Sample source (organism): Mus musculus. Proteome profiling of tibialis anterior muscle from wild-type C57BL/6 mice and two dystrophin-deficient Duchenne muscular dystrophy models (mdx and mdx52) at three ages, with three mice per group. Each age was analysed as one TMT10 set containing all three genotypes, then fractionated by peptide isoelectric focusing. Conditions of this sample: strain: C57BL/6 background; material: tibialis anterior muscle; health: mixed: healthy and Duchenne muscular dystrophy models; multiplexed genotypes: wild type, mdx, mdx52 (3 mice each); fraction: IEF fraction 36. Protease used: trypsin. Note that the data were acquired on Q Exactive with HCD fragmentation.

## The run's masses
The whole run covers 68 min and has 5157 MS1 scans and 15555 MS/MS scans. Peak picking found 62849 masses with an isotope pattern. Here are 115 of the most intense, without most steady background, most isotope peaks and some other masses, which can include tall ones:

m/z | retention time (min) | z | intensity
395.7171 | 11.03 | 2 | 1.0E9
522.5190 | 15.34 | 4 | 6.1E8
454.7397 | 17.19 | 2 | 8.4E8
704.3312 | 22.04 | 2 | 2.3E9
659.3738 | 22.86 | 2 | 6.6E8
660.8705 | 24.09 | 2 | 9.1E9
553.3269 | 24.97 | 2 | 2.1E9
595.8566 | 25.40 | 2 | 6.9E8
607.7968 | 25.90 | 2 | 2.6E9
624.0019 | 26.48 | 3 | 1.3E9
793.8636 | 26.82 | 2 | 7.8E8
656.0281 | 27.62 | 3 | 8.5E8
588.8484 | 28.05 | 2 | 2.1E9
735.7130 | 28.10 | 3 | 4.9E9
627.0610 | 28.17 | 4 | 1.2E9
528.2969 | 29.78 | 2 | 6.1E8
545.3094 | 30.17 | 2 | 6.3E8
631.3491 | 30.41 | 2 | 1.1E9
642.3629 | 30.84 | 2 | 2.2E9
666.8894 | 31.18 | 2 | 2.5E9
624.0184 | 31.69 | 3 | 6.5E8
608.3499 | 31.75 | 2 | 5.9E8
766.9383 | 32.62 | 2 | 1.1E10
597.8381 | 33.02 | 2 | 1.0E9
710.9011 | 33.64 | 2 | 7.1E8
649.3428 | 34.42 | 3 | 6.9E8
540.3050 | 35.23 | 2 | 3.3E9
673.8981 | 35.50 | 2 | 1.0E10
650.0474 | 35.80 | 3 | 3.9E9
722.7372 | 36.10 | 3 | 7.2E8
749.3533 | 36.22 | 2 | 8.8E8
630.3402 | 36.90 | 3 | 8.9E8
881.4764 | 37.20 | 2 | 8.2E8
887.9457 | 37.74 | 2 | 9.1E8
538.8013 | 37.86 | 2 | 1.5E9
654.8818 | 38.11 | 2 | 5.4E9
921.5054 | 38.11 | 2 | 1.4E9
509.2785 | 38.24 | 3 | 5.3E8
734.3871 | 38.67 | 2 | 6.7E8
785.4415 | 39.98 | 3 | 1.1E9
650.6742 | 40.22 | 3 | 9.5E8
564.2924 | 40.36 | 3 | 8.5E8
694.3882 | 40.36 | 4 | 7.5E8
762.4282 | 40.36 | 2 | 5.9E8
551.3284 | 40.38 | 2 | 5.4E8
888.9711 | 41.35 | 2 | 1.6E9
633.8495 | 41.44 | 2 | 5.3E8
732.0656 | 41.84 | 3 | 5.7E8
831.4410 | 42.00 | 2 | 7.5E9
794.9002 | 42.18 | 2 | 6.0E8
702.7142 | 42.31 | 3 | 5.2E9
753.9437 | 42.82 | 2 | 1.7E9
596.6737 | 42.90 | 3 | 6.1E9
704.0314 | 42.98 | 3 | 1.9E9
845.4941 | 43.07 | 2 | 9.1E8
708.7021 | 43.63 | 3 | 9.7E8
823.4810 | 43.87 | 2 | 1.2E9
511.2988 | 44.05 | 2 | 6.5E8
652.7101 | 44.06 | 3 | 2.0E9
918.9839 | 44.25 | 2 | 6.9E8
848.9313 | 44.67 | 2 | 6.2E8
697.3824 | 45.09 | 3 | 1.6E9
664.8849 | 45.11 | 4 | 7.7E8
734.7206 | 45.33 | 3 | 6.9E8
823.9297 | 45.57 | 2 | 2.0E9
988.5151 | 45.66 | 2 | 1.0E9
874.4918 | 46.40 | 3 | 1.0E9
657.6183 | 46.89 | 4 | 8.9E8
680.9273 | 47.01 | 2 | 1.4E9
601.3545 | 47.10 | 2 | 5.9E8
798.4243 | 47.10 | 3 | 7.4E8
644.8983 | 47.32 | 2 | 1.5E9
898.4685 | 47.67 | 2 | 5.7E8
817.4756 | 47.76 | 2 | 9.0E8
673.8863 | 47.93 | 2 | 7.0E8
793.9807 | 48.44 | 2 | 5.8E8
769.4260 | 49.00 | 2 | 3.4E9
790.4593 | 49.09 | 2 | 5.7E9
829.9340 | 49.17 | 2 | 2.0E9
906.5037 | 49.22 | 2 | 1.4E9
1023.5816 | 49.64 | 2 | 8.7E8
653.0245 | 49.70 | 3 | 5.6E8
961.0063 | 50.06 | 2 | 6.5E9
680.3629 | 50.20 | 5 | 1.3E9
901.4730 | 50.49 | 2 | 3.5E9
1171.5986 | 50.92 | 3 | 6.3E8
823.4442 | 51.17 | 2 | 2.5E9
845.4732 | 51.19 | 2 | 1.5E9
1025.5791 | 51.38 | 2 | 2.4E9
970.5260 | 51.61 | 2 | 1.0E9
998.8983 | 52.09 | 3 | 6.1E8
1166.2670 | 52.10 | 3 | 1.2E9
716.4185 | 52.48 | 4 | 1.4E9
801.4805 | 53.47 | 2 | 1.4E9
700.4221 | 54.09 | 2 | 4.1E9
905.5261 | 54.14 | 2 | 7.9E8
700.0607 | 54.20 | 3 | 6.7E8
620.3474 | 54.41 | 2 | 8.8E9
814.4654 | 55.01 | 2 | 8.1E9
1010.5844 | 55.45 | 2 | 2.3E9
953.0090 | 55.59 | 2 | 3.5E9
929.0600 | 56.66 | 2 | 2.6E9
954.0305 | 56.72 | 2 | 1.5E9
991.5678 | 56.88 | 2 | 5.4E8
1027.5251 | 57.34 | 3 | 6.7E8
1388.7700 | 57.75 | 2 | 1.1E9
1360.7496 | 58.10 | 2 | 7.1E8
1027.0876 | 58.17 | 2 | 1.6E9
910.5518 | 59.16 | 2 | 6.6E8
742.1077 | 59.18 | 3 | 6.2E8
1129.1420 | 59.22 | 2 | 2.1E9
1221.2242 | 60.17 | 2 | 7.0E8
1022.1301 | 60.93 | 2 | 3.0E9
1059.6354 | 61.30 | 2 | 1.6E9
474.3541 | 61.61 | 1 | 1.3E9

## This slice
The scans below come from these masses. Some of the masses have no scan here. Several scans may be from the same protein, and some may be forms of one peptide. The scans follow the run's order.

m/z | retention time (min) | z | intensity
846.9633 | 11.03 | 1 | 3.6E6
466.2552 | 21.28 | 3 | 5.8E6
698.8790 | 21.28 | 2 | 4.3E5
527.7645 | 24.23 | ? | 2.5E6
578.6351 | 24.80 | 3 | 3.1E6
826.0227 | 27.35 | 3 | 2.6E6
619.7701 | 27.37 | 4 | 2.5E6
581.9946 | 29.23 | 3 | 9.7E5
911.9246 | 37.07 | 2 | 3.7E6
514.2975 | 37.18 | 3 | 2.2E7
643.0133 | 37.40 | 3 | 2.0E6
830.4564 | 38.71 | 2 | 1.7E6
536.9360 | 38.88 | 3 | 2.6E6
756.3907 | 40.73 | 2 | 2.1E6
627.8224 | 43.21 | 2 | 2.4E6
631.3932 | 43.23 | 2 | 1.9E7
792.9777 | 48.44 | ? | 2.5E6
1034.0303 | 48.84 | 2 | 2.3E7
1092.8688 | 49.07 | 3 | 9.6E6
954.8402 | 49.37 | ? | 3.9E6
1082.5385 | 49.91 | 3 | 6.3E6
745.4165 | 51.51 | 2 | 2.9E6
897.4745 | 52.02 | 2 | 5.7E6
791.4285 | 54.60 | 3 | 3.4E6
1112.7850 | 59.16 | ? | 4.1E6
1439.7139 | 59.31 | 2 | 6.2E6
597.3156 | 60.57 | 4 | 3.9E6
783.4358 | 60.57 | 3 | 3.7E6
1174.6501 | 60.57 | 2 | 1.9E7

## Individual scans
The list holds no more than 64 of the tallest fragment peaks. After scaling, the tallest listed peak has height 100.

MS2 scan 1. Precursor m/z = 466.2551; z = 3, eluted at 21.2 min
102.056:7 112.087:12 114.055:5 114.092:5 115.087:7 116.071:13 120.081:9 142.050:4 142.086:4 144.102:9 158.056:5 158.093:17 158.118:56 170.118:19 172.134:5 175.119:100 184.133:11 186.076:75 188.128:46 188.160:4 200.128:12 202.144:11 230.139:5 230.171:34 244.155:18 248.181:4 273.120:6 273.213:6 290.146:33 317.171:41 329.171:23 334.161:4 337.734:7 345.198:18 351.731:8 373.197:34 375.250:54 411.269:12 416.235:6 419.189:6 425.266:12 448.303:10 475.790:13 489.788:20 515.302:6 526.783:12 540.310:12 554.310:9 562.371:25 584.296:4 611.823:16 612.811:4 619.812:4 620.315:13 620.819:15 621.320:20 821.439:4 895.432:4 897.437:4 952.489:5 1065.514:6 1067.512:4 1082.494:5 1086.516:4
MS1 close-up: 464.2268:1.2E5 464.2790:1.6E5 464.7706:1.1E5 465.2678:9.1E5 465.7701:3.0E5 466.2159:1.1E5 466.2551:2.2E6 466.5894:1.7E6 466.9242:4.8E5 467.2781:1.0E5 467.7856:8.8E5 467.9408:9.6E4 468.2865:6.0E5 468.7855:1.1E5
Top hit: (+229.16)-DK(+229.16)FEEDR (confident)
Peak identities: {"y1+": 175.119, "whole tag": 230.171, "y2+": 290.146, "b4++": 489.788, "b1+": 345.198, "y1-NH3+": 158.093, "b6++": 611.823, "immonium R-NH3": 112.087, "y6++": 526.783, "b3++": 425.266, "b5++": 554.310, "immonium F": 120.081, "b2++": 351.731, "immonium E": 102.056, "y3+": 419.189, "y2-NH3+": 273.120}

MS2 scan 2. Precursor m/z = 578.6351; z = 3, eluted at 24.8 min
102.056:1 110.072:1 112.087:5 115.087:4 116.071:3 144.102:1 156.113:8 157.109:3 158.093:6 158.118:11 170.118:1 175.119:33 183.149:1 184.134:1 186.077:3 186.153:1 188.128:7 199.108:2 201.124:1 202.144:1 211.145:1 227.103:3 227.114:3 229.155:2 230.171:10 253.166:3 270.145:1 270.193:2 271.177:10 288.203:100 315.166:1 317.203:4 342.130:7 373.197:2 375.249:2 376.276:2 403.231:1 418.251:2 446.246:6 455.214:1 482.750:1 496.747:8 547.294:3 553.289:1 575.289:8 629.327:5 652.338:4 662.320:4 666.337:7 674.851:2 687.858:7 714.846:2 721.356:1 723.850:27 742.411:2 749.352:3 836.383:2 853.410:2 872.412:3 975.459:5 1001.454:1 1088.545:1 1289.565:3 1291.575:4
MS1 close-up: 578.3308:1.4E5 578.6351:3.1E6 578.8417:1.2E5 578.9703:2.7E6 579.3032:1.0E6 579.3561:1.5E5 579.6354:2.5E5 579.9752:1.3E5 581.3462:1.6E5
Top hit: (+229.16)-SEESSSRLPEDIR (confident)
Peak identities: {"y2+": 288.203, "y1+": 175.119, "b11++": 723.850, "whole tag": 230.171, "y2-NH3+": 271.177, "b7++": 496.747, "b3+": 575.289, "b10++": 666.337, "internal PED": 342.130, "y1-NH3+": 158.093, "b2+": 446.246, "b7-NH3+": 975.459, "y5+": 629.327, "immonium R-NH3": 112.087, "b4+": 662.320, "b1+": 317.203, "internal PE": 227.103, "y1-H2O+": 157.109, "b5+": 749.352, "a3+": 547.294, "b11-H2O++": 714.846, "y6+": 742.411, "y2-H2O+": 270.193, "a2+": 418.251, "b6+": 836.383, "internal PE-CO": 199.108, "b8-NH3+": 1088.545, "a5+": 721.356, "b8++": 553.289, "immonium E": 102.056, "y3+": 403.231, "internal LP": 211.145, "internal LPED": 455.214, "y5++": 315.166, "internal LP-CO": 183.149}

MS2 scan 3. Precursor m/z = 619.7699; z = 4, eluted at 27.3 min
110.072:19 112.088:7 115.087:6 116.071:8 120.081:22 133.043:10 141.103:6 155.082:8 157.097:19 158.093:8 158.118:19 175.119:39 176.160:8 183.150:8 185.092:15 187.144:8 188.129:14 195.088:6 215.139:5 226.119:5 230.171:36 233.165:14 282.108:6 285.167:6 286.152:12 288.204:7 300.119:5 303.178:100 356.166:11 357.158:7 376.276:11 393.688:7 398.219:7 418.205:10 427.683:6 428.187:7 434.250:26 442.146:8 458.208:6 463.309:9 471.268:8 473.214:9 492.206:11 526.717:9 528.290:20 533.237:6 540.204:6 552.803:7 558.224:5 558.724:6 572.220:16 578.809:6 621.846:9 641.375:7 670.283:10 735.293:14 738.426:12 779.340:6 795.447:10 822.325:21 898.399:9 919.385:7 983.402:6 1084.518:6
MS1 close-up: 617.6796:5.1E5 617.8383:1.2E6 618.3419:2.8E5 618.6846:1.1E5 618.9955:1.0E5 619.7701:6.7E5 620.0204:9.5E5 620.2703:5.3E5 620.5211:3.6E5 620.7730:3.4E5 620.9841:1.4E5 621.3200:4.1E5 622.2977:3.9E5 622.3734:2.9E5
Top hit: LFHGHM(+15.99)DEC(+57.02)LTISPSDSDDQR (probable); or LFHGH(+15.99)MDEC(+57.02)LTISPSDSDDQR (unlikely)
Peak identities, assuming the first: {"y2+": 303.178, "y1+": 175.119, "immonium F": 120.081, "y7+": 822.325, "immonium H": 110.072, "internal SP-CO": 157.097, "b9++": 572.220, "internal SP": 185.092, "a2+": 233.165, "y6+": 735.293, "y2-NH3+": 286.152, "b8++": 492.206, "immonium C(cam)": 133.043, "y3+": 418.205, "b11-H2O++": 670.283, "internal LT-CO": 187.144, "y1-NH3+": 158.093, "immonium R-NH3": 112.088, "b3+": 398.219, "y8+": 919.385, "y4+": 533.237, "b7++": 427.683, "b13++": 779.340, "b8+": 983.402, "internal HG": 195.088, "y2-H2O+": 285.167, "internal PSD-H2O": 282.108, "internal LT": 215.139, "internal PSD": 300.119}

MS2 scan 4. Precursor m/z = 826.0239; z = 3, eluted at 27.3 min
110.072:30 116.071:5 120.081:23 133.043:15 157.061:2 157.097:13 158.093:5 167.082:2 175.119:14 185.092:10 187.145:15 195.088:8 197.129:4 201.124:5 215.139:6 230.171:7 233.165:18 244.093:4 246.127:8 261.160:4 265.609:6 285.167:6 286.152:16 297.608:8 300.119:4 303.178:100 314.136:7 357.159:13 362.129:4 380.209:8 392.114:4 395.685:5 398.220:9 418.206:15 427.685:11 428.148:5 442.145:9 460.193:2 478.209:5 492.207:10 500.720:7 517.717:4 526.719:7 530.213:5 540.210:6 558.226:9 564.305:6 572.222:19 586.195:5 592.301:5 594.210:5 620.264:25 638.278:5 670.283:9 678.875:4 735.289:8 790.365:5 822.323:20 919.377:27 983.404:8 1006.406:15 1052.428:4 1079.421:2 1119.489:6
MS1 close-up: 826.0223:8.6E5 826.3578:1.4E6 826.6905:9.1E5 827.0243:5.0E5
The same neutral mass as scan 3, in a different charge state and at about the same time. Shared peaks include scan 3's b8++, b9++, y1+, y2+, y3+, y6+, y7+ and y8+.
Top hit: LFHGHM(+15.99)DEC(+57.02)LTISPSDSDDQR (confident)
Peak identities: {"y2+": 303.178, "immonium H": 110.072, "y8+": 919.377, "y5+": 620.264, "immonium F": 120.081, "y7+": 822.323, "b9++": 572.222, "a2+": 233.165, "y2-NH3+": 286.152, "internal LT-CO": 187.145, "y9+": 1006.406, "immonium C(cam)": 133.043, "y3+": 418.206, "y1+": 175.119, "internal SP-CO": 157.097, "b7++": 427.685, "internal SP": 185.092, "b8++": 492.207, "b11-H2O++": 670.283, "b3+": 398.220, "y6+": 735.289, "b8+": 983.404, "internal HG": 195.088, "b3-H2O+": 380.209, "internal LT": 215.139, "y10+": 1119.489, "y2-H2O+": 285.167, "a5+": 564.305, "b5+": 592.301, "y1-NH3+": 158.093, "b7-CH4SO+": 790.365, "internal IS": 201.124, "internal PSD": 300.119, "internal LT-H2O": 197.129, "b2+": 261.160, "internal DQ": 244.093, "internal M(+15.99)DE": 392.114, "internal SP-H2O": 167.082, "y8++": 460.193}

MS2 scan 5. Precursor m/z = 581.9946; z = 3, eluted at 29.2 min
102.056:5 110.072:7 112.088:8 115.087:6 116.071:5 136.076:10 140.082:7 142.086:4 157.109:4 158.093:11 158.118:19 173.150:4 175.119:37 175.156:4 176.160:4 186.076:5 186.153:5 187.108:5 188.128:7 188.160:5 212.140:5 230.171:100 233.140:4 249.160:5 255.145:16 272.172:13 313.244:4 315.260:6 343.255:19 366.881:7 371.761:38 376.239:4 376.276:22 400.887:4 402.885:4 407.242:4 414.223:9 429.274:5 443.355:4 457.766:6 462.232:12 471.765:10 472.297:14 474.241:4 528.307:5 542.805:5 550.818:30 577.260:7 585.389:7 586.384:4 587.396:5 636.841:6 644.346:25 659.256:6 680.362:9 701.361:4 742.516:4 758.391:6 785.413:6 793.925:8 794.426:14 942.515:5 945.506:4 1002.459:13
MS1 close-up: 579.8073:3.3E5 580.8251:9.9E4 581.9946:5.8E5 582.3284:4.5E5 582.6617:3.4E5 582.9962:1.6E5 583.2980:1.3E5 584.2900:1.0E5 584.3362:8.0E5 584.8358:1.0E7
Top hit: (+229.16)-IEGDNEN(+0.98)K(+229.16)LPR (confident)
Peak identities: {"whole tag": 230.171, "y4++": 371.761, "y1+": 175.119, "y7++": 550.818, "b4+": 644.346, "b1+": 343.255, "y2-NH3+": 255.145, "b2+": 472.297, "b7+": 1002.459, "y2+": 272.172, "y1-NH3+": 158.093, "b8++": 680.362, "immonium R-NH3": 112.088, "a1+": 315.260, "y9++": 636.841, "b5+": 758.391, "immonium E": 102.056, "y5++": 429.274, "y10++": 701.361, "y4+": 742.516, "y1-H2O+": 157.109}

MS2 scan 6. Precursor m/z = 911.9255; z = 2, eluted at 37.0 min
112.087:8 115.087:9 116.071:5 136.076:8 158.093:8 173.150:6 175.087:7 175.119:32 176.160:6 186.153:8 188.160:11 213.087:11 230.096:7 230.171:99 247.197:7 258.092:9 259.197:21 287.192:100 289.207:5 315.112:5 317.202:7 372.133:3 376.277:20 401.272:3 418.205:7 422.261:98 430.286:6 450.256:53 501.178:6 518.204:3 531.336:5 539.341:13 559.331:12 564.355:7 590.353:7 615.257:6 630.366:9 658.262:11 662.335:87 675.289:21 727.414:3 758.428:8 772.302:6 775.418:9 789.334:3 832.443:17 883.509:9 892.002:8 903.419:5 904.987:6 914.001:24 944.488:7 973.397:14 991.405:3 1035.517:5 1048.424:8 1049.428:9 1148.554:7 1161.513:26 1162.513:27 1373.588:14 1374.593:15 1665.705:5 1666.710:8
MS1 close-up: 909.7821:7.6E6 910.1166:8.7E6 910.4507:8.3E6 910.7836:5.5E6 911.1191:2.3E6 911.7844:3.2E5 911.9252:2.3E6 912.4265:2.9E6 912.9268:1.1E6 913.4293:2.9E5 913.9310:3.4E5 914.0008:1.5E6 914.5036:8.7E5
Top hit: (+229.16)-GYPDIGW(+15.99)NPC(+57.02)GGER (probable)
Peak identities: {"b1+": 287.192, "whole tag": 230.171, "a2+": 422.261, "b4+": 662.335, "b2+": 450.256, "y1+": 175.119, "y10+ iso1": 1162.513, "y10+": 1161.513, "a1+": 259.197, "y6+": 675.289, "b6+": 832.443, "y12+ iso1": 1374.593, "y12+": 1373.588, "y8-H2O+": 973.397, "internal PD": 213.087, "y6-NH3+": 658.262, "internal PC(+57.02)": 258.092, "b5+": 775.418, "y9+ iso1": 1049.428, "y1-NH3+": 158.093, "y9+": 1048.424, "immonium R-NH3": 112.087, "immonium Y": 136.076, "y4+": 418.205, "b8+": 1148.554, "internal PC(+57.02)-CO": 230.096, "y7-NH3+": 772.302, "internal PC(+57.02)GGE": 501.178, "p-NH3++": 903.419, "internal PC(+57.02)G": 315.112, "y7+": 789.334, "y8+": 991.405, "internal NPC(+57.02)": 372.133}

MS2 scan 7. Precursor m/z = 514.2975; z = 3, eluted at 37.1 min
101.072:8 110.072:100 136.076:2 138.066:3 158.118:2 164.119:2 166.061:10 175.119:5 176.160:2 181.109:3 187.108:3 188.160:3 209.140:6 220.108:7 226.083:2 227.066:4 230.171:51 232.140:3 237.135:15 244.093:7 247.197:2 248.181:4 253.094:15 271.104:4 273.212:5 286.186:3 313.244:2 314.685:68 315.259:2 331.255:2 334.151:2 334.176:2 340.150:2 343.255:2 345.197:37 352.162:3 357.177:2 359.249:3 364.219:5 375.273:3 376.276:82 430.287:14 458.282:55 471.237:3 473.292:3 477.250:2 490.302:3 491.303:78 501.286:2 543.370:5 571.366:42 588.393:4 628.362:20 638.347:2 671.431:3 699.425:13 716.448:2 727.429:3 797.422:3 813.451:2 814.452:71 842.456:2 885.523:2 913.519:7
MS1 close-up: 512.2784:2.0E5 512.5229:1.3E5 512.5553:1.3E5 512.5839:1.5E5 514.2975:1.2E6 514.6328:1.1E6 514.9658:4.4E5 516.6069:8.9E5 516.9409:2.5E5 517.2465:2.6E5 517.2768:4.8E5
Top hit: (+229.16)-DLLQDVHDK(+229.16) (confident)
Peak identities: {"immonium H": 110.072, "y1+": 376.276, "y2+": 491.303, "b5+": 814.452, "y3++": 314.685, "b2+": 458.282, "whole tag": 230.171, "b3+": 571.366, "b1+": 345.197, "y3+": 628.362, "internal HD": 253.094, "internal VH": 237.135, "a2+": 430.287, "b4+": 699.425, "immonium Q": 101.072, "internal QD": 244.093, "b6+": 913.519, "internal VH-CO": 209.140, "a3+": 543.370, "y4++": 364.219, "b5-NH3+": 797.422, "y4+": 727.429, "a4+": 671.431, "y2-H2O+": 473.292, "internal DVH": 352.162, "y1-NH3+": 359.249, "y5+": 842.456, "internal LQD": 357.177, "y6-NH3++": 477.250, "a6+": 885.523}

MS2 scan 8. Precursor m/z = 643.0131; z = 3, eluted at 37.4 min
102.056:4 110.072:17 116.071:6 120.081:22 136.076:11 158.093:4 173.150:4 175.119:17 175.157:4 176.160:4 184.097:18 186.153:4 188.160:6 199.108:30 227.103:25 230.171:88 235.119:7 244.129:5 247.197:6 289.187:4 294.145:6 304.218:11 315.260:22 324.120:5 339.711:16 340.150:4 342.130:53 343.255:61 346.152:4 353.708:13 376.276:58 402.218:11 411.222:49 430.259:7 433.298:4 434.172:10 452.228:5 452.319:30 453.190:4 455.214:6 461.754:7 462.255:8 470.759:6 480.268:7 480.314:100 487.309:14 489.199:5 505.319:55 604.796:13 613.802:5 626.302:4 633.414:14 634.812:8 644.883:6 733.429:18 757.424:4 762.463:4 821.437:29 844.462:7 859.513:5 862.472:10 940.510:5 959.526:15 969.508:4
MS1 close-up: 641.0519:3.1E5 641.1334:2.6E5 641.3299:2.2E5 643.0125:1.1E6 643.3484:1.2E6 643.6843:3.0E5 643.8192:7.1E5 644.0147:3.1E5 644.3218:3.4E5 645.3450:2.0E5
Top hit: (+229.16)-LHPEDFPEK(+100.02)EK(+229.16) (probable)
Peak identities: {"b2+": 480.314, "whole tag": 230.171, "b1+": 343.255, "y1+": 376.276, "y2+": 505.319, "internal PED": 342.130, "b5++": 411.222, "a2+": 452.319, "internal PE-CO": 199.108, "b5+": 821.437, "internal PE": 227.103, "a1+": 315.260, "immonium F": 120.081, "y3+": 733.429, "immonium H": 110.072, "y5+": 959.526, "y2-H2O+": 487.309, "b4++": 353.708, "b5-H2O++": 402.218, "y4+": 862.472, "y5++": 480.268, "y4-H2O+": 844.462, "internal HP": 235.119, "internal PEK(+100.02)": 455.214, "internal PED-H2O": 324.120, "internal PEDF": 489.199, "immonium E": 102.056, "b3++": 289.187}

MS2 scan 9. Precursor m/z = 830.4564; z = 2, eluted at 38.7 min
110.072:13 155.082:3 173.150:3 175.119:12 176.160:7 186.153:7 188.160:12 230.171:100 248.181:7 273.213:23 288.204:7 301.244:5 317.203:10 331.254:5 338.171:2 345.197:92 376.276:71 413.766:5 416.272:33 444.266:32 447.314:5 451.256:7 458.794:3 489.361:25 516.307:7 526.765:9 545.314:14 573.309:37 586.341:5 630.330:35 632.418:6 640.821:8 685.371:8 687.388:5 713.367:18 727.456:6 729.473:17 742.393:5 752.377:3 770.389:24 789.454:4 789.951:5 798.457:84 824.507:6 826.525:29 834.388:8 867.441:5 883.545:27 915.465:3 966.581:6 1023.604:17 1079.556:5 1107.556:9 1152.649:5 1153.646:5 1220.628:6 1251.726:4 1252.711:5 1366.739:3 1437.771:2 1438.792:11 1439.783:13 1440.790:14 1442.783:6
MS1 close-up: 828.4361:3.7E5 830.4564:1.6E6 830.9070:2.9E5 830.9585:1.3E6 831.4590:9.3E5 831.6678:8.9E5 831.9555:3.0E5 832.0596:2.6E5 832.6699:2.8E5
Top hit: (+229.16)-DVEGM(+15.99)GPPE(+14.02)IK(+229.16) (probable)
Peak identities: {"whole tag": 230.171, "b1+": 345.197, "p-CH4SO++": 798.457, "y1+": 376.276, "b3+": 573.309, "b4+": 630.330, "a2+": 416.272, "b2+": 444.266, "y5+": 826.525, "y6+": 883.545, "y2+": 489.361, "b6-CH4SO+": 770.389, "b5-CH4SO+": 713.367, "y8-CH4SO+": 1023.604, "y4+": 729.473, "a3+": 545.314, "a1+": 317.203, "b9-CH4SO+": 1107.556, "b6+": 834.388, "internal PPE(+14.02)I": 451.256, "y7-CH4SO+": 966.581, "y3+": 632.418, "y5++": 413.766, "b7-CH4SO+": 867.441, "y9-CH4SO+ iso1": 1153.646, "y9-CH4SO+": 1152.649, "internal GP": 155.082, "internal PPE(+14.02)": 338.171}

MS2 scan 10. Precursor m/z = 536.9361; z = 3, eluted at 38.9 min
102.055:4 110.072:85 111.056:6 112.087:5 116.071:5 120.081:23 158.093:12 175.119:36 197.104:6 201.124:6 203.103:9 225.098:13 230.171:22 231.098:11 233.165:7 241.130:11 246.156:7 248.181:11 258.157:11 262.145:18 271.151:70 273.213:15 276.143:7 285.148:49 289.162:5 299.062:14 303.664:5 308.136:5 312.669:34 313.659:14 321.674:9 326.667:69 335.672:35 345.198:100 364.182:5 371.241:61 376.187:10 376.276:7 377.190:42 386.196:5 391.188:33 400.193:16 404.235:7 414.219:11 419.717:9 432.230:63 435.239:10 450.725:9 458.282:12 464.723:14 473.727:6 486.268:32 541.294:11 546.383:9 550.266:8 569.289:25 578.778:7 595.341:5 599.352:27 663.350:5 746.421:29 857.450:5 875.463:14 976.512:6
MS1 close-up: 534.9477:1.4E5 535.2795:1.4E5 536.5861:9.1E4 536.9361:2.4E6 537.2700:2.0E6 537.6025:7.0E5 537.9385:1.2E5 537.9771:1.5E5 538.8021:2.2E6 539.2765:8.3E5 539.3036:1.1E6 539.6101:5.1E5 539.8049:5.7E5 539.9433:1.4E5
Top hit: (+229.16)-N(+0.98)SHTEFLDIM(+15.99)R (confident)
Peak identities: {"b1+": 345.198, "immonium H": 110.072, "b4-H2O++": 326.667, "b2+": 432.230, "y3-CH4SO+": 371.241, "b3++": 285.148, "y1+": 175.119, "b4++": 335.672, "b5-H2O++": 391.188, "y4-CH4SO+": 486.268, "y6-CH4SO+": 746.421, "y5-CH4SO+": 599.352, "b3+": 569.289, "immonium F": 120.081, "whole tag": 230.171, "b5++": 400.193, "b6-H2O++": 464.723, "y7-CH4SO+": 875.463, "internal SH": 225.098, "y1-NH3+": 158.093, "internal TE": 231.098, "a3+": 541.294, "b2-H2O+": 414.219, "y2-CH4SO+": 258.157, "internal FLD": 376.187, "y3+": 435.239, "internal TE-CO": 203.103, "y4+": 550.266, "b3-H2O++": 276.143, "a2+": 404.235, "b8-H2O++": 578.778, "b6++": 473.727, "internal SH-CO": 197.104, "y8-CH4SO+": 976.512, "y5+": 663.350, "immonium R-NH3": 112.087, "immonium E": 102.055}

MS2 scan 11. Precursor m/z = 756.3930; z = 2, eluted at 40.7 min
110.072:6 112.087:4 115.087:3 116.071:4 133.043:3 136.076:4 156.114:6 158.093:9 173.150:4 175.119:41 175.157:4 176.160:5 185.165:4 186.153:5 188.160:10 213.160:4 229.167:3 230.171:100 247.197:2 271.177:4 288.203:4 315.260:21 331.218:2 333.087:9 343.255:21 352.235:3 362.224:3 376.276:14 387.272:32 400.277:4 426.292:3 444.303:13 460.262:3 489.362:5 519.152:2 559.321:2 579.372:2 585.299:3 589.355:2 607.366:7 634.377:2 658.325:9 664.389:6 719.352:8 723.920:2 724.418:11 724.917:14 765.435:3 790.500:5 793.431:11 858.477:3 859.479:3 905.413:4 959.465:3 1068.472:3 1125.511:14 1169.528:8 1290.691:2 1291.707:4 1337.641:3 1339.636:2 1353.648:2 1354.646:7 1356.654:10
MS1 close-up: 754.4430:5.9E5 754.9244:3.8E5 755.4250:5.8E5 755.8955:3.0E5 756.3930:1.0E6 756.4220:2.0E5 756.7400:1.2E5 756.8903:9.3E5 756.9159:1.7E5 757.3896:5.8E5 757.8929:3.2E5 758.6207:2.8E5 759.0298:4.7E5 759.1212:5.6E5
Top hit: (+229.16)-ITYGQ(+0.98)C(+57.02)GDVLR (confident)
Peak identities: {"whole tag": 230.171, "y1+": 175.119, "y3+": 387.272, "b1+": 343.255, "a1+": 315.260, "b8+": 1125.511, "b2+": 444.303, "b5+": 793.431, "internal C(+57.02)GD": 333.087, "y1-NH3+": 158.093, "y6+": 719.352, "y10+": 1169.528, "b3+": 607.366, "b4+": 664.389, "y8+": 905.413, "immonium R-NH3": 112.087, "immonium Y": 136.076, "y2-NH3+": 271.177, "internal VL-CO": 185.165, "y2+": 288.203, "internal VL": 213.160, "y9+": 1068.472, "a5+": 765.435, "immonium C(cam)": 133.043, "b2-H2O+": 426.292, "b3-H2O+": 589.355, "a3+": 579.372, "y5+": 559.321}

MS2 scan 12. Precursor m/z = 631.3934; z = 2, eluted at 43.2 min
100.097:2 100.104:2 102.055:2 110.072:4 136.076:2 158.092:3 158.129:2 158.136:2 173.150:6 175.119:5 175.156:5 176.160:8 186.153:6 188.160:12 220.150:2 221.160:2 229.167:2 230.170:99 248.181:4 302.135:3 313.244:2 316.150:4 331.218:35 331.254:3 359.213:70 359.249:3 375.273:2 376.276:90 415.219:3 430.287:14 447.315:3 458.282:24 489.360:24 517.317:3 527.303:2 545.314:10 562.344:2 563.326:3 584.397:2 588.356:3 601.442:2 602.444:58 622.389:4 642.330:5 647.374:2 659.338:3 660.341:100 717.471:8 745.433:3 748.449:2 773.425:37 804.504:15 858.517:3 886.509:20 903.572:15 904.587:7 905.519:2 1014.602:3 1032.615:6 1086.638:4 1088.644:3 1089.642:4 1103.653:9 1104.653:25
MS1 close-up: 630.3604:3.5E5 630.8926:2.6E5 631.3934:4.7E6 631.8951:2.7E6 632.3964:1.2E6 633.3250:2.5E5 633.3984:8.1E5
Top hit: (+229.16)-EVSDLIK(+229.16) (likely); or (+229.16)-EVSDLLK(+229.16) (unlikely); or (+229.16)-EVSDILK(+229.16) (unlikely)
Peak identities, assuming the first: {"b4+": 660.341, "whole tag": 230.170, "y1+": 376.276, "b1+": 359.213, "y3+": 602.444, "b5+": 773.425, "a1+": 331.218, "b2+": 458.282, "y2+": 489.360, "b6+": 886.509, "y6+": 903.572, "y5+": 804.504, "a2+": 430.287, "b3+": 545.314, "y4+": 717.471, "b4-H2O+": 642.330, "p-H2O++": 622.389, "internal SDL": 316.150, "a6+": 858.517, "a5+": 745.433, "internal VSD": 302.135, "internal VSDL": 415.219, "a3+": 517.317, "y1-NH3+": 359.249, "b3-H2O+": 527.303, "immonium E": 102.055}

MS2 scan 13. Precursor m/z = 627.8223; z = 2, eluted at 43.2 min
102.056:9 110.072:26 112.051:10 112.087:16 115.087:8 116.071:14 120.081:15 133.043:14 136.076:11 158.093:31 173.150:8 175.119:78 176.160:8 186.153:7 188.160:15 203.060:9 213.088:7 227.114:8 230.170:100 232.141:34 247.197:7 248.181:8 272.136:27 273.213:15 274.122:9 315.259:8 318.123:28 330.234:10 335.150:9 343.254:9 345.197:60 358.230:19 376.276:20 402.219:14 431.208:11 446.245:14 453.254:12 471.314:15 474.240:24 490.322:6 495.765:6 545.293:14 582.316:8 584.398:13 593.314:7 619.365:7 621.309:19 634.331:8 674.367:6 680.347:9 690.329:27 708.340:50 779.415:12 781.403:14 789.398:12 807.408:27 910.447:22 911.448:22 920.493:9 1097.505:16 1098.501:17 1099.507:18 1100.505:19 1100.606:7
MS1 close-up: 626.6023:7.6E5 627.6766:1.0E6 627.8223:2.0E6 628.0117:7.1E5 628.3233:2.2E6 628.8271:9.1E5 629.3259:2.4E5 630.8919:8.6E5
Top hit: (+229.16)-DEFSVLC(+57.02)R (confident)
Peak identities: {"whole tag": 230.170, "y1+": 175.119, "b1+": 345.197, "b4+": 708.340, "y1-NH3+": 158.093, "y2-NH3+": 318.123, "b4-H2O+": 690.329, "b5+": 807.408, "b2+": 474.240, "y7+ iso1": 911.448, "y7+": 910.447, "b3+": 621.309, "immonium R-NH3": 112.087, "immonium F": 120.081, "a2+": 446.245, "immonium C(cam)": 133.043, "y6+": 781.403, "b5-H2O+": 789.398, "a5+": 779.415, "y3-NH3+": 431.208, "y2+": 335.150, "immonium E": 102.056, "b6+": 920.493, "a4+": 680.347, "internal LC(+57.02)": 274.122, "y5+": 634.331, "a3+": 593.314}

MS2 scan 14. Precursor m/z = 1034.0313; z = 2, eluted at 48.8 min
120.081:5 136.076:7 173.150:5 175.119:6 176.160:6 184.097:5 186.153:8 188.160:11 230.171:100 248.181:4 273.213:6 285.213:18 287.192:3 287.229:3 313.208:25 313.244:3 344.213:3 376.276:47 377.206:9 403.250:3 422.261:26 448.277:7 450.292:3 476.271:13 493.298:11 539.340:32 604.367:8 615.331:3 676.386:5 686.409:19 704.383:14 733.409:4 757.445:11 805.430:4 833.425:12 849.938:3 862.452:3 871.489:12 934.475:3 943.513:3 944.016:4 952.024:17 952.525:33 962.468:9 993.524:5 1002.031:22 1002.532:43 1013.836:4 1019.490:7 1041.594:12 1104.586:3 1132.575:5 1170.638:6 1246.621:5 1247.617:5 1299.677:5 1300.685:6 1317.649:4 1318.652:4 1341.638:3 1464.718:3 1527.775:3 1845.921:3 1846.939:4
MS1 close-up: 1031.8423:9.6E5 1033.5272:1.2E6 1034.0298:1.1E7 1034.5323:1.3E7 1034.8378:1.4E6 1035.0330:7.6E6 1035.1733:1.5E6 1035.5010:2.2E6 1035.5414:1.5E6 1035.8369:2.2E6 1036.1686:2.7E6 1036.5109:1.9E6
Top hit: (+229.16)-M(+15.99)YK(+100.02)EEGLNAFYK(+229.16) (probable)
Peak identities: {"whole tag": 230.171, "y1+": 376.276, "p-CH4SO++ iso1": 1002.532, "y2+": 539.340, "p-CH4SO++": 1002.031, "y3+": 686.409, "b3-CH4SO+": 704.383, "b2-CH4SO+": 476.271, "b4-CH4SO+": 833.425, "y5+": 871.489, "y7+": 1041.594, "y4+": 757.445, "b1+": 377.206, "b5-CH4SO+": 962.468, "b6-CH4SO+": 1019.490, "immonium Y": 136.076, "y9+ iso1": 1300.685, "y8+": 1170.638, "b8-CH4SO+ iso1": 1247.617, "immonium F": 120.081, "b7-CH4SO+": 1132.575, "b8-CH4SO+": 1246.621, "y9+": 1299.677, "b9-CH4SO+ iso1": 1318.652, "b9-CH4SO+": 1317.649, "b10-CH4SO+": 1464.718}

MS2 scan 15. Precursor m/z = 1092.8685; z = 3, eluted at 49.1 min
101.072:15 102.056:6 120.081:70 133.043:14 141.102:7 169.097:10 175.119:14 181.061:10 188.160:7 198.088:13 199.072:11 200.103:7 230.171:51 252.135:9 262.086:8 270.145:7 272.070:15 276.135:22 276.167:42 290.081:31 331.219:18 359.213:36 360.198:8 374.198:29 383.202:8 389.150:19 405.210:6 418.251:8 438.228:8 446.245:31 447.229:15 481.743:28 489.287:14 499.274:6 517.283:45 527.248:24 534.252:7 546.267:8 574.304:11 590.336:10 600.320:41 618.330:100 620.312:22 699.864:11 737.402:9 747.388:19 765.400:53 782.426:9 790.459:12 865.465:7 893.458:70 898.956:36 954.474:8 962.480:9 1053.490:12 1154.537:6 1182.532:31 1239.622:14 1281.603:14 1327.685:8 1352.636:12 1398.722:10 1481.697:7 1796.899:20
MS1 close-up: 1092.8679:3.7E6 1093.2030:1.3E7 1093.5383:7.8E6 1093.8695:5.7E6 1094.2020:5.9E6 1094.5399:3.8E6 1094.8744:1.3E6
Top hit: (+229.16)-ESATFQC(+57.02)EVAQPATEAAW(+31.99)FK(+229.16)EETR (probable)
Peak identities: {"b4+": 618.330, "immonium F": 120.081, "b6+": 893.458, "b5+": 765.400, "whole tag": 230.171, "b3+": 517.283, "y2+": 276.167, "b4-H2O+": 600.320, "y13++": 898.956, "b1+": 359.213, "internal C(+57.02)E": 290.081, "b2+": 446.245, "b8+": 1182.532, "internal FQ": 276.135, "y7-NH3++": 620.312, "y13+": 1796.899, "internal C(+57.02)EV": 389.150, "b5-H2O+": 747.388, "a1+": 331.219, "internal C(+57.02)E-H2O": 272.070, "immonium Q": 101.072, "y7-NH3+": 1239.622, "a3+": 489.287, "b9+": 1281.603, "y1+": 175.119, "immonium C(cam)": 133.043, "b7+": 1053.490, "b10+": 1352.636, "y9++": 699.864, "y9+": 1398.722, "internal PA": 169.097, "a4+": 590.336, "a5+": 737.402, "internal PAT-H2O": 252.135, "internal C(+57.02)E-CO": 262.086, "y14-NH3++": 954.474, "a2+": 418.251, "y8+": 1327.685, "internal PA-CO": 141.102, "y4+": 534.252, "a6+": 865.465, "internal AQ": 200.103, "internal PAT": 270.145, "immonium E": 102.056, "y3+": 405.210, "a8+": 1154.537, "b3-H2O+": 499.274}

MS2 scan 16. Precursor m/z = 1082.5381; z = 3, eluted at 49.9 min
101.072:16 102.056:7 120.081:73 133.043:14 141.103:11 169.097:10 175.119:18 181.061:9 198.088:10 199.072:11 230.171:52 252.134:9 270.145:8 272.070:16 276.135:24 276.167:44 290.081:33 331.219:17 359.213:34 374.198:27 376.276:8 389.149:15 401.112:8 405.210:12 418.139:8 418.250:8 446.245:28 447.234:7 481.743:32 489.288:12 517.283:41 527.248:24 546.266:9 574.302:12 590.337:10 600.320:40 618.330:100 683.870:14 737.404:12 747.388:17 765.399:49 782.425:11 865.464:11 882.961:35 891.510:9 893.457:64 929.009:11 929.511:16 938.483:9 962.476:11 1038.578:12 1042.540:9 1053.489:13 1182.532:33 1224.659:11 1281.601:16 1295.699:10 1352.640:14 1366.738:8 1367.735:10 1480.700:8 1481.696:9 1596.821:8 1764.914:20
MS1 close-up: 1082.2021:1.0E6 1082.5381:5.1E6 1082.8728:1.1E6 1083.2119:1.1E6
Top hit: (+229.16)-ESATFQC(+57.02)EVAQPATEAAWFK(+229.16)EETR via the M+1 peak (probable)
Peak identities: {"b4+": 618.330, "immonium F": 120.081, "b6+": 893.457, "whole tag": 230.171, "b5+": 765.399, "y2+": 276.167, "b3+": 517.283, "b4-H2O+": 600.320, "y13++": 882.961, "b1+": 359.213, "internal C(+57.02)E": 290.081, "b8+": 1182.532, "b2+": 446.245, "internal FQ": 276.135, "y13+": 1764.914, "y1+": 175.119, "b5-H2O+": 747.388, "a1+": 331.219, "b9+": 1281.601, "immonium Q": 101.072, "internal C(+57.02)E-H2O": 272.070, "internal C(+57.02)EV": 389.149, "y9++": 683.870, "immonium C(cam)": 133.043, "b10+": 1352.640, "b7+": 1053.489, "a5+": 737.404, "y6+": 1038.578, "y3+": 405.210, "a3+": 489.288, "y7+": 1224.659, "a6+": 865.464, "internal PA-CO": 141.103, "internal PA": 169.097, "a4+": 590.337, "y8+": 1295.699, "y9+ iso1": 1367.735, "y14-NH3++": 938.483, "internal PAT-H2O": 252.134, "y5+": 891.510, "b11+ iso1": 1481.696, "y9+": 1366.738, "internal PAT": 270.145, "internal QC(+57.02)E": 418.139, "a2+": 418.250, "b11+": 1480.700, "y11+": 1596.821, "immonium E": 102.056}

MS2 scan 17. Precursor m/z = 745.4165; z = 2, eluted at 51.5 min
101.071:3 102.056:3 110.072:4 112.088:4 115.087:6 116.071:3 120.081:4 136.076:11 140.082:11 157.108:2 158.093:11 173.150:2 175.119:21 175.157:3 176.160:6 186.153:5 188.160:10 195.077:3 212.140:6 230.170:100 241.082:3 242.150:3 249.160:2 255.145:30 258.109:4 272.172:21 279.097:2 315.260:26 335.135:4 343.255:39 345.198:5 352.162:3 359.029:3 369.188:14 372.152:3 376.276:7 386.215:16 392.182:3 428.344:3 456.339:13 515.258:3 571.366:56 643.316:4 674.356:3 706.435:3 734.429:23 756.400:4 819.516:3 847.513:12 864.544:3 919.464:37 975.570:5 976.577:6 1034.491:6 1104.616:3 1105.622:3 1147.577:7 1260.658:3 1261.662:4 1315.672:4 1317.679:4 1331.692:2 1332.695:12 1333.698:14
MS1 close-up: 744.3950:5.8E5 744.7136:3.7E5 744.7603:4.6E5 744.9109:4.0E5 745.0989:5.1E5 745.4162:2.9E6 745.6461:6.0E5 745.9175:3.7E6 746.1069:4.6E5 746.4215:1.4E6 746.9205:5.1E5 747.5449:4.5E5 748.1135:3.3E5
Top hit: (+229.16)-LLDYLQENPR (confident)
Peak identities: {"whole tag": 230.170, "b3+": 571.366, "b1+": 343.255, "y7+": 919.464, "y2-NH3+": 255.145, "a1+": 315.260, "b4+": 734.429, "y2+": 272.172, "y1+": 175.119, "y3+": 386.215, "y3-NH3+": 369.188, "b2+": 456.339, "b5+": 847.513, "y1-NH3+": 158.093, "immonium Y": 136.076, "y9+": 1147.577, "y8+": 1034.491, "b6+": 975.570, "immonium R-NH3": 112.088, "y5+": 643.316, "internal QE": 258.109, "y6+": 756.400, "b7+ iso1": 1105.622, "internal LDY": 392.182, "immonium Q": 101.071, "immonium E": 102.056, "a5+": 819.516, "y4+": 515.258, "internal LQ": 242.150, "a4+": 706.435, "internal QEN": 372.152, "b7+": 1104.616, "a2+": 428.344, "internal DY": 279.097, "y1-H2O+": 157.108}

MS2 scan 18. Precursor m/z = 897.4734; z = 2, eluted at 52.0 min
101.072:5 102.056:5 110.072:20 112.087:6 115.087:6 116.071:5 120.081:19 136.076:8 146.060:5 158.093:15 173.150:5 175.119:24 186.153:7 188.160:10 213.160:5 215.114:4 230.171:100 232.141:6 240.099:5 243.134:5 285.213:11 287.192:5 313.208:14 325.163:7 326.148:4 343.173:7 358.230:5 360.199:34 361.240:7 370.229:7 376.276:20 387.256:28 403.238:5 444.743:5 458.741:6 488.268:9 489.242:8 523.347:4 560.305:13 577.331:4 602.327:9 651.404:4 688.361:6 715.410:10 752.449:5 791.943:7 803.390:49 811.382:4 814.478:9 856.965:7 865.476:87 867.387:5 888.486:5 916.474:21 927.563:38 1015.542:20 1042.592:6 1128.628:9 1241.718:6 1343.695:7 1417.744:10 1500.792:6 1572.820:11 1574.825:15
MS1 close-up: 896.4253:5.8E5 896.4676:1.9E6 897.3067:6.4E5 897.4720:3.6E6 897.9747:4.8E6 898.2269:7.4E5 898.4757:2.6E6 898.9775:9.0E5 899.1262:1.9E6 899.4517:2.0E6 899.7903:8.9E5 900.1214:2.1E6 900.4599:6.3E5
Top hit: (+229.16)-M(+15.99)GW(+3.99)QDIVLLEQGR (probable)
Peak identities: {"whole tag": 230.171, "p-CH4SO++": 865.476, "b5-CH4SO+": 803.390, "y8+": 927.563, "y3+": 360.199, "y1+": 175.119, "b6-CH4SO+": 916.474, "b7-CH4SO+": 1015.542, "y1-NH3+": 158.093, "b3-CH4SO+": 560.305, "y6+": 715.410, "y12+": 1417.744, "b8-CH4SO+": 1128.628, "y5+": 602.327, "y7+": 814.478, "y4+": 489.242, "b2-CH4SO+": 370.229, "y3-NH3+": 343.173, "y11-NH3+": 1343.695, "b4-CH4SO+": 688.361, "y9+": 1042.592, "immonium R-NH3": 112.087, "y2+": 232.141, "b9-CH4SO+": 1241.718, "b5+": 867.387, "immonium Q": 101.072, "immonium E": 102.056, "y2-NH3+": 215.114}

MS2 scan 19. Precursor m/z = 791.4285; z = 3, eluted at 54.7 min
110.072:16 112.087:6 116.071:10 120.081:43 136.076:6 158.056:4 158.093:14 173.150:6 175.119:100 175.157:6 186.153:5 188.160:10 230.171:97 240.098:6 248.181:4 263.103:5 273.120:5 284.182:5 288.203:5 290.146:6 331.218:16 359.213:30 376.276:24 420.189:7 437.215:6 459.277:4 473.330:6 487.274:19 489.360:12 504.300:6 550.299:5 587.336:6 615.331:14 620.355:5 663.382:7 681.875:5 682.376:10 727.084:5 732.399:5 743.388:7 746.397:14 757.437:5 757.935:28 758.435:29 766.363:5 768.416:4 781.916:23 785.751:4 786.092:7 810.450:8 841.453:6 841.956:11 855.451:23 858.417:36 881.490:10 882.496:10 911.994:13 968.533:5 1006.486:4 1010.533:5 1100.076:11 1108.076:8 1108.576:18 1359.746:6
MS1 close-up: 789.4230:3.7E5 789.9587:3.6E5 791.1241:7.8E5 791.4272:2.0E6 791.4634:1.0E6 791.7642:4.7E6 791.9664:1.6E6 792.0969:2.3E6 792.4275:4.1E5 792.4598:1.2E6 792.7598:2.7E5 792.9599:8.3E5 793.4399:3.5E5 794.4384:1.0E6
Top hit: (+229.16)-EQIEEFK(+229.16)EAFLLFDR (probable)
Peak identities: {"y1+": 175.119, "whole tag": 230.171, "immonium F": 120.081, "b1+": 359.213, "y10++ iso1": 758.435, "y10++": 757.935, "b10++": 855.451, "b9++": 781.916, "b2+": 487.274, "a1+": 331.218, "y1-NH3+": 158.093, "b11++": 911.994, "y7+ iso1": 882.496, "y7+": 881.490, "y6+": 810.450, "p-NH3+++ iso1": 786.092, "y5+": 663.382, "y3-NH3+": 420.189, "y2+": 290.146, "y3+": 437.215, "immonium R-NH3": 112.087, "y4+": 550.299, "internal FD": 263.103, "y2-NH3+": 273.120, "b12++": 968.533, "y8+": 1010.533, "a2+": 459.277, "p-NH3+++": 785.751}

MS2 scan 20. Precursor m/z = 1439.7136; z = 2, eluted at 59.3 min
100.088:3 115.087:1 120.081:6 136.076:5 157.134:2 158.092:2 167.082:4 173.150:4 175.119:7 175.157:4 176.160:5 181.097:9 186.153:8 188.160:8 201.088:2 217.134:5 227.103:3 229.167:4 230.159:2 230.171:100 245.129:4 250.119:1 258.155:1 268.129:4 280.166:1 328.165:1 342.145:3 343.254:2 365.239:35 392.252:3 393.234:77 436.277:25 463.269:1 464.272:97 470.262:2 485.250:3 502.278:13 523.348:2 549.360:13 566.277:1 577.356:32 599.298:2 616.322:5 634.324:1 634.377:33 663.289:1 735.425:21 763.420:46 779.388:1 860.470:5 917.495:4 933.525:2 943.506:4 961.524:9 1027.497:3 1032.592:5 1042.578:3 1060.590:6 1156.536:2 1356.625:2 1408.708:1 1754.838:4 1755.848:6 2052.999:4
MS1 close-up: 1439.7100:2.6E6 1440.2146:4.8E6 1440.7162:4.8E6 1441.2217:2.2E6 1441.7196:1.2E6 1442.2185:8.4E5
Top hit: (+229.16)-YAIGEPTVPSTLAEEFTYNPFM(+15.99)R (probable)
Peak identities: {"whole tag": 230.171, "b2+": 464.272, "b1+": 393.234, "b5+": 763.420, "a1+": 365.239, "b4+": 634.377, "b3+": 577.356, "a2+": 436.277, "a5+": 735.425, "a3+": 549.360, "y4-CH4SO+": 502.278, "b7+": 961.524, "y1+": 175.119, "y15-CH4SO+ iso1": 1755.848, "immonium F": 120.081, "b8+": 1060.590, "immonium Y": 136.076, "internal PF-CO": 217.134, "y5-CH4SO+": 616.322, "b6+": 860.470, "a8+": 1032.592, "b7-H2O+": 943.506, "internal PF": 245.129, "y15-CH4SO+": 1754.838, "y8-CH4SO+": 1027.497, "b8-H2O+": 1042.578, "internal EP": 227.103, "a7+": 933.525, "y11-CH4SO+": 1356.625, "y1-NH3+": 158.092, "internal PSTLA": 470.262, "internal AE": 201.088, "y2-CH4SO+": 258.155, "y5-NH3+": 663.289, "y4+": 566.277, "y6-CH4SO+": 779.388}

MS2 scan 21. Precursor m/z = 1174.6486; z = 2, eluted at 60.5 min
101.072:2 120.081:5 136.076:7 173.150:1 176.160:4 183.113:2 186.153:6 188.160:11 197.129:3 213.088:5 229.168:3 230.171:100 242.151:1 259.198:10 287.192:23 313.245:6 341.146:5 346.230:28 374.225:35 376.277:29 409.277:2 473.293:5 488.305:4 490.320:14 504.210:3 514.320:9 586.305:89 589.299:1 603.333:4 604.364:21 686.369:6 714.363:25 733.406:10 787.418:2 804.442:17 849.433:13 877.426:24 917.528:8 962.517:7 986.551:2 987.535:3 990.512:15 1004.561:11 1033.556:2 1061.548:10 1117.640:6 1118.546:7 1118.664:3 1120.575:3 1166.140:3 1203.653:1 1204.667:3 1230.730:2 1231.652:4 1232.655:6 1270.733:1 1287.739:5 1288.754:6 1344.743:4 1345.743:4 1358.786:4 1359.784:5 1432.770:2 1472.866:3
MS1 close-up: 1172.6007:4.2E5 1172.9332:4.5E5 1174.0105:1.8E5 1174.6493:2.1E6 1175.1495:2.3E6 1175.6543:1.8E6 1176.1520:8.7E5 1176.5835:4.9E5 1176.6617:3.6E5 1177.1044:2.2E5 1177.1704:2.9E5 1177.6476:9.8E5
Top hit: (+229.16)-GSPDQYLAGLLSLAENNK(+229.16) (confident)
Peak identities: {"whole tag": 230.171, "b4+": 586.305, "b2+": 374.225, "y1+": 376.277, "a2+": 346.230, "b5+": 714.363, "b6+": 877.426, "b1+": 287.192, "y3+": 604.364, "y5+": 804.442, "b7+": 990.512, "y2+": 490.320, "a6+": 849.433, "y7+": 1004.561, "b8+": 1061.548, "y4+": 733.406, "a1+": 259.198, "y6+": 917.528, "immonium Y": 136.076, "a7+": 962.517, "y8+": 1117.640, "y10+ iso1": 1288.754, "b10+ iso1": 1232.655, "a5+": 686.369, "y10+": 1287.739, "internal PDQ": 341.146, "y11+ iso1": 1359.784, "internal PD": 213.088, "y2-NH3+": 473.293, "b10+": 1231.652, "y11+": 1358.786, "b11+ iso1": 1345.743, "b11+": 1344.743, "p-NH3++": 1166.140, "internal PDQY": 504.210, "y7-NH3+": 987.535, "immonium Q": 101.072, "y7-H2O+": 986.551, "y5-NH3+": 787.418, "a8+": 1033.556, "y9+": 1230.730, "y10-NH3+": 1270.733, "a10+": 1203.653, "internal LAG": 242.151}

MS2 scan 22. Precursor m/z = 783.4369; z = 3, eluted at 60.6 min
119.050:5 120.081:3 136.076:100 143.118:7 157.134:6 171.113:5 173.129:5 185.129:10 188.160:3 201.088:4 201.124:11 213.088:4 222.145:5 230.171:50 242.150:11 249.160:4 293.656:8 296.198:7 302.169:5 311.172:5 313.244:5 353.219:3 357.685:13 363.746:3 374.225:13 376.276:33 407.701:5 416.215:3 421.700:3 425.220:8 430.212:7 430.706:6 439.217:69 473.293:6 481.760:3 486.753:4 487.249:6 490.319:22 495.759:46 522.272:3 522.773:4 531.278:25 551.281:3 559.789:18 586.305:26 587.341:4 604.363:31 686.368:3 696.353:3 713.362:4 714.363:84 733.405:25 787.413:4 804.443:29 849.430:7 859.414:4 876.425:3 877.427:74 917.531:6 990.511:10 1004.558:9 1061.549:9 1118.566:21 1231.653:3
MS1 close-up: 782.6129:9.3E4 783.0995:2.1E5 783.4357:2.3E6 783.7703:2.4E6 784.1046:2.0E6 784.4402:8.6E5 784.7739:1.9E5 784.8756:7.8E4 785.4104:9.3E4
Same neutral mass as scan 21, in a different charge state and at about the same time. Recurring here: that scan's b10+, y1+, y2+, y3+, y4+, y5+, y6+ and y7+.
Top hit: (+229.16)-GSPDQYLAGLLSLAENNK(+229.16) (confident)
Peak identities: {"immonium Y": 136.076, "b5+": 714.363, "b6+": 877.427, "whole tag": 230.171, "y1+": 376.276, "y3+": 604.363, "y5+": 804.443, "b4+": 586.305, "y4+": 733.405, "y2+": 490.319, "b9+": 1118.566, "b2+": 374.225, "internal LAG": 242.150, "internal LS": 201.124, "b7+": 990.511, "internal LA": 185.129, "y7+": 1004.558, "b8+": 1061.549, "internal GL-CO": 143.118, "a6+": 849.430, "internal LA-CO": 157.134, "y6+": 917.531, "y2-NH3+": 473.293, "internal GL": 171.113, "internal LS-CO": 173.129, "y5-NH3+": 787.413, "b6-H2O+": 859.414, "y3-NH3+": 587.341, "internal PD": 213.088, "internal AE": 201.088, "b10+": 1231.653, "b5-H2O+": 696.353, "a5+": 686.368}

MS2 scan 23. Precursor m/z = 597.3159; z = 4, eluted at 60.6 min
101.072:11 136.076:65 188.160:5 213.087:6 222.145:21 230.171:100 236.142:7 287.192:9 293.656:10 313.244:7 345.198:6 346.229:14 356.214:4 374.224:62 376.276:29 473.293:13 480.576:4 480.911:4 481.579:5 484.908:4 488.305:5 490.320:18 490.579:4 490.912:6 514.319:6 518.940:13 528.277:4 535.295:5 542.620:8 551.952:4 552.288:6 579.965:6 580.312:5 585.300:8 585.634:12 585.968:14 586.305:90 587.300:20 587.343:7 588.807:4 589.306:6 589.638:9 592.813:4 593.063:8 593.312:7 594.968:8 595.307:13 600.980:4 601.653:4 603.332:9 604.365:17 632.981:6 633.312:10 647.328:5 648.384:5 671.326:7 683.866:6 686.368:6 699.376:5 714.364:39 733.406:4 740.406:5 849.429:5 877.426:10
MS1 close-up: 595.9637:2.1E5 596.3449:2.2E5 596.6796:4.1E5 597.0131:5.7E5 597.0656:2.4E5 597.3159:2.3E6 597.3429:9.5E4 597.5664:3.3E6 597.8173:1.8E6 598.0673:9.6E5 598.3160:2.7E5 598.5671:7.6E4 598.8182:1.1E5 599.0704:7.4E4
Top hit: (+229.16)-GSPDQYLAGLLSLAENNK(+229.16) with a calcium ion in place of two protons (+37.947 Da) (unlocalised) (possible)
Peak identities: {"whole tag": 230.171, "b4+": 586.305, "immonium Y": 136.076, "b2+": 374.224, "b5+": 714.364, "y1+": 376.276, "y2+": 490.320, "y3+": 604.365, "a2+": 346.229, "y2-NH3+": 473.293, "immonium Q": 101.072, "b6+": 877.426, "b1+": 287.192, "p-NH3++++": 593.063, "p-NH3++++ iso1": 593.312, "internal PD": 213.087, "a5+": 686.368, "a6+": 849.429, "b2-H2O+": 356.214, "p-H2O++++": 592.813}

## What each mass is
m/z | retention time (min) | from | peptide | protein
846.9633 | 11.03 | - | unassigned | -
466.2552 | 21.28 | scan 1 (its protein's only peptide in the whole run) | (+229.16)-DK(+229.16)FEEDR | Acaca (rests on one peptide)
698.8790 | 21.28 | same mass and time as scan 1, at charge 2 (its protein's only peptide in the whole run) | (+229.16)-DK(+229.16)FEEDR | Acaca (rests on one peptide)
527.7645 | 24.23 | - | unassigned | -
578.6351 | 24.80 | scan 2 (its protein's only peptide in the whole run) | (+229.16)-SEESSSRLPEDIR | Ckap4 (rests on one peptide)
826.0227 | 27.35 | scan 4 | LFHGHM(+15.99)DEC(+57.02)LTISPSDSDDQR | Ryr1
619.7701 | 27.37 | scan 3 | LFHGHM(+15.99)DEC(+57.02)LTISPSDSDDQR (site uncertain) | Ryr1
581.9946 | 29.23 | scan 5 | (+229.16)-IEGDNEN(+0.98)K(+229.16)LPR | Fxr1
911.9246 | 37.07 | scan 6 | (+229.16)-GYPDIGW(+15.99)NPC(+57.02)GGER | Ryr1
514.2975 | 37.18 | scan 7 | (+229.16)-DLLQDVHDK(+229.16) | Nup205
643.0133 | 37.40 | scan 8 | (+229.16)-LHPEDFPEK(+100.02)EK(+229.16) | Ndufc2
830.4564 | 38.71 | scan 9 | (+229.16)-DVEGM(+15.99)GPPE(+14.02)IK(+229.16) | Ryr1
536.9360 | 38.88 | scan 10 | (+229.16)-N(+0.98)SHTEFLDIM(+15.99)R | Tatdn1
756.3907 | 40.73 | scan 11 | (+229.16)-ITYGQ(+0.98)C(+57.02)GDVLR | Myl3 (or a close relative)
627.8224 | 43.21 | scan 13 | (+229.16)-DEFSVLC(+57.02)R | Ryr1
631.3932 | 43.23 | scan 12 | (+229.16)-EVSDLIK(+229.16) (I or L uncertain) | Nup205 (or a close relative)
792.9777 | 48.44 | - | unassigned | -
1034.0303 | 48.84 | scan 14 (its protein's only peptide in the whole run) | (+229.16)-M(+15.99)YK(+100.02)EEGLNAFYK(+229.16) | Slc25a3 (rests on one peptide)
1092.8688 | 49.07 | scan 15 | (+229.16)-ESATFQC(+57.02)EVAQPATEAAW(+31.99)FK(+229.16)EETR | Obscn
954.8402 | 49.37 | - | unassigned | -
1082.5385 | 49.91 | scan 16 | (+229.16)-ESATFQC(+57.02)EVAQPATEAAWFK(+229.16)EETR via the M+1 peak | Obscn
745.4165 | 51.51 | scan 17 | (+229.16)-LLDYLQENPR | Bcl10
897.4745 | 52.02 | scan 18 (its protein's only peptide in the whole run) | (+229.16)-M(+15.99)GW(+3.99)QDIVLLEQGR | Pdpr (rests on one peptide)
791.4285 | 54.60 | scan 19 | (+229.16)-EQIEEFK(+229.16)EAFLLFDR | Myl3
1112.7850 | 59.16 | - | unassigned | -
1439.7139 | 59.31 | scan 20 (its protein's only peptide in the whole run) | (+229.16)-YAIGEPTVPSTLAEEFTYNPFM(+15.99)R | Hagh (rests on one peptide)
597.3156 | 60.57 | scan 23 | (+229.16)-GSPDQYLAGLLSLAENNK(+229.16) + a calcium ion in place of two protons (+37.947 Da) (site open) (only a guess) | Tatdn1, if the peptide is right
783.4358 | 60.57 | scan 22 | (+229.16)-GSPDQYLAGLLSLAENNK(+229.16) | Tatdn1
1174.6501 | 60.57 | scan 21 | (+229.16)-GSPDQYLAGLLSLAENNK(+229.16) | Tatdn1

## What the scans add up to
- Scans 3, 4, 6, 9 and 13: 4 peptides of Ryanodine receptor 1 (Ryr1, E9PZQ0). These scans cover residues 223-243, 331-341, 2318-2331 and 3397-3404 of its 5035 residues.
- Scans 7 and 12: 2 peptides of MKIAA0225 protein (Nup205, Q6ZQG1). These scans cover residues 275-281 and 1372-1380 of its 2067 residues. 1 of the peptides could also come from a close relative.
- Scans 10, 21 and 22: 2 peptides of Deoxyribonuclease TATDN1 (Tatdn1, Q6P8M1). These scans cover residues 87-104 and 152-162 of its 295 residues. Scan 23 may belong here too.
- Scans 11 and 19: 2 peptides of Myosin light chain 3 (Myl3, P09542). These scans cover residues 58-72 and 80-90 of its 204 residues. 1 of the peptides could also come from a close relative.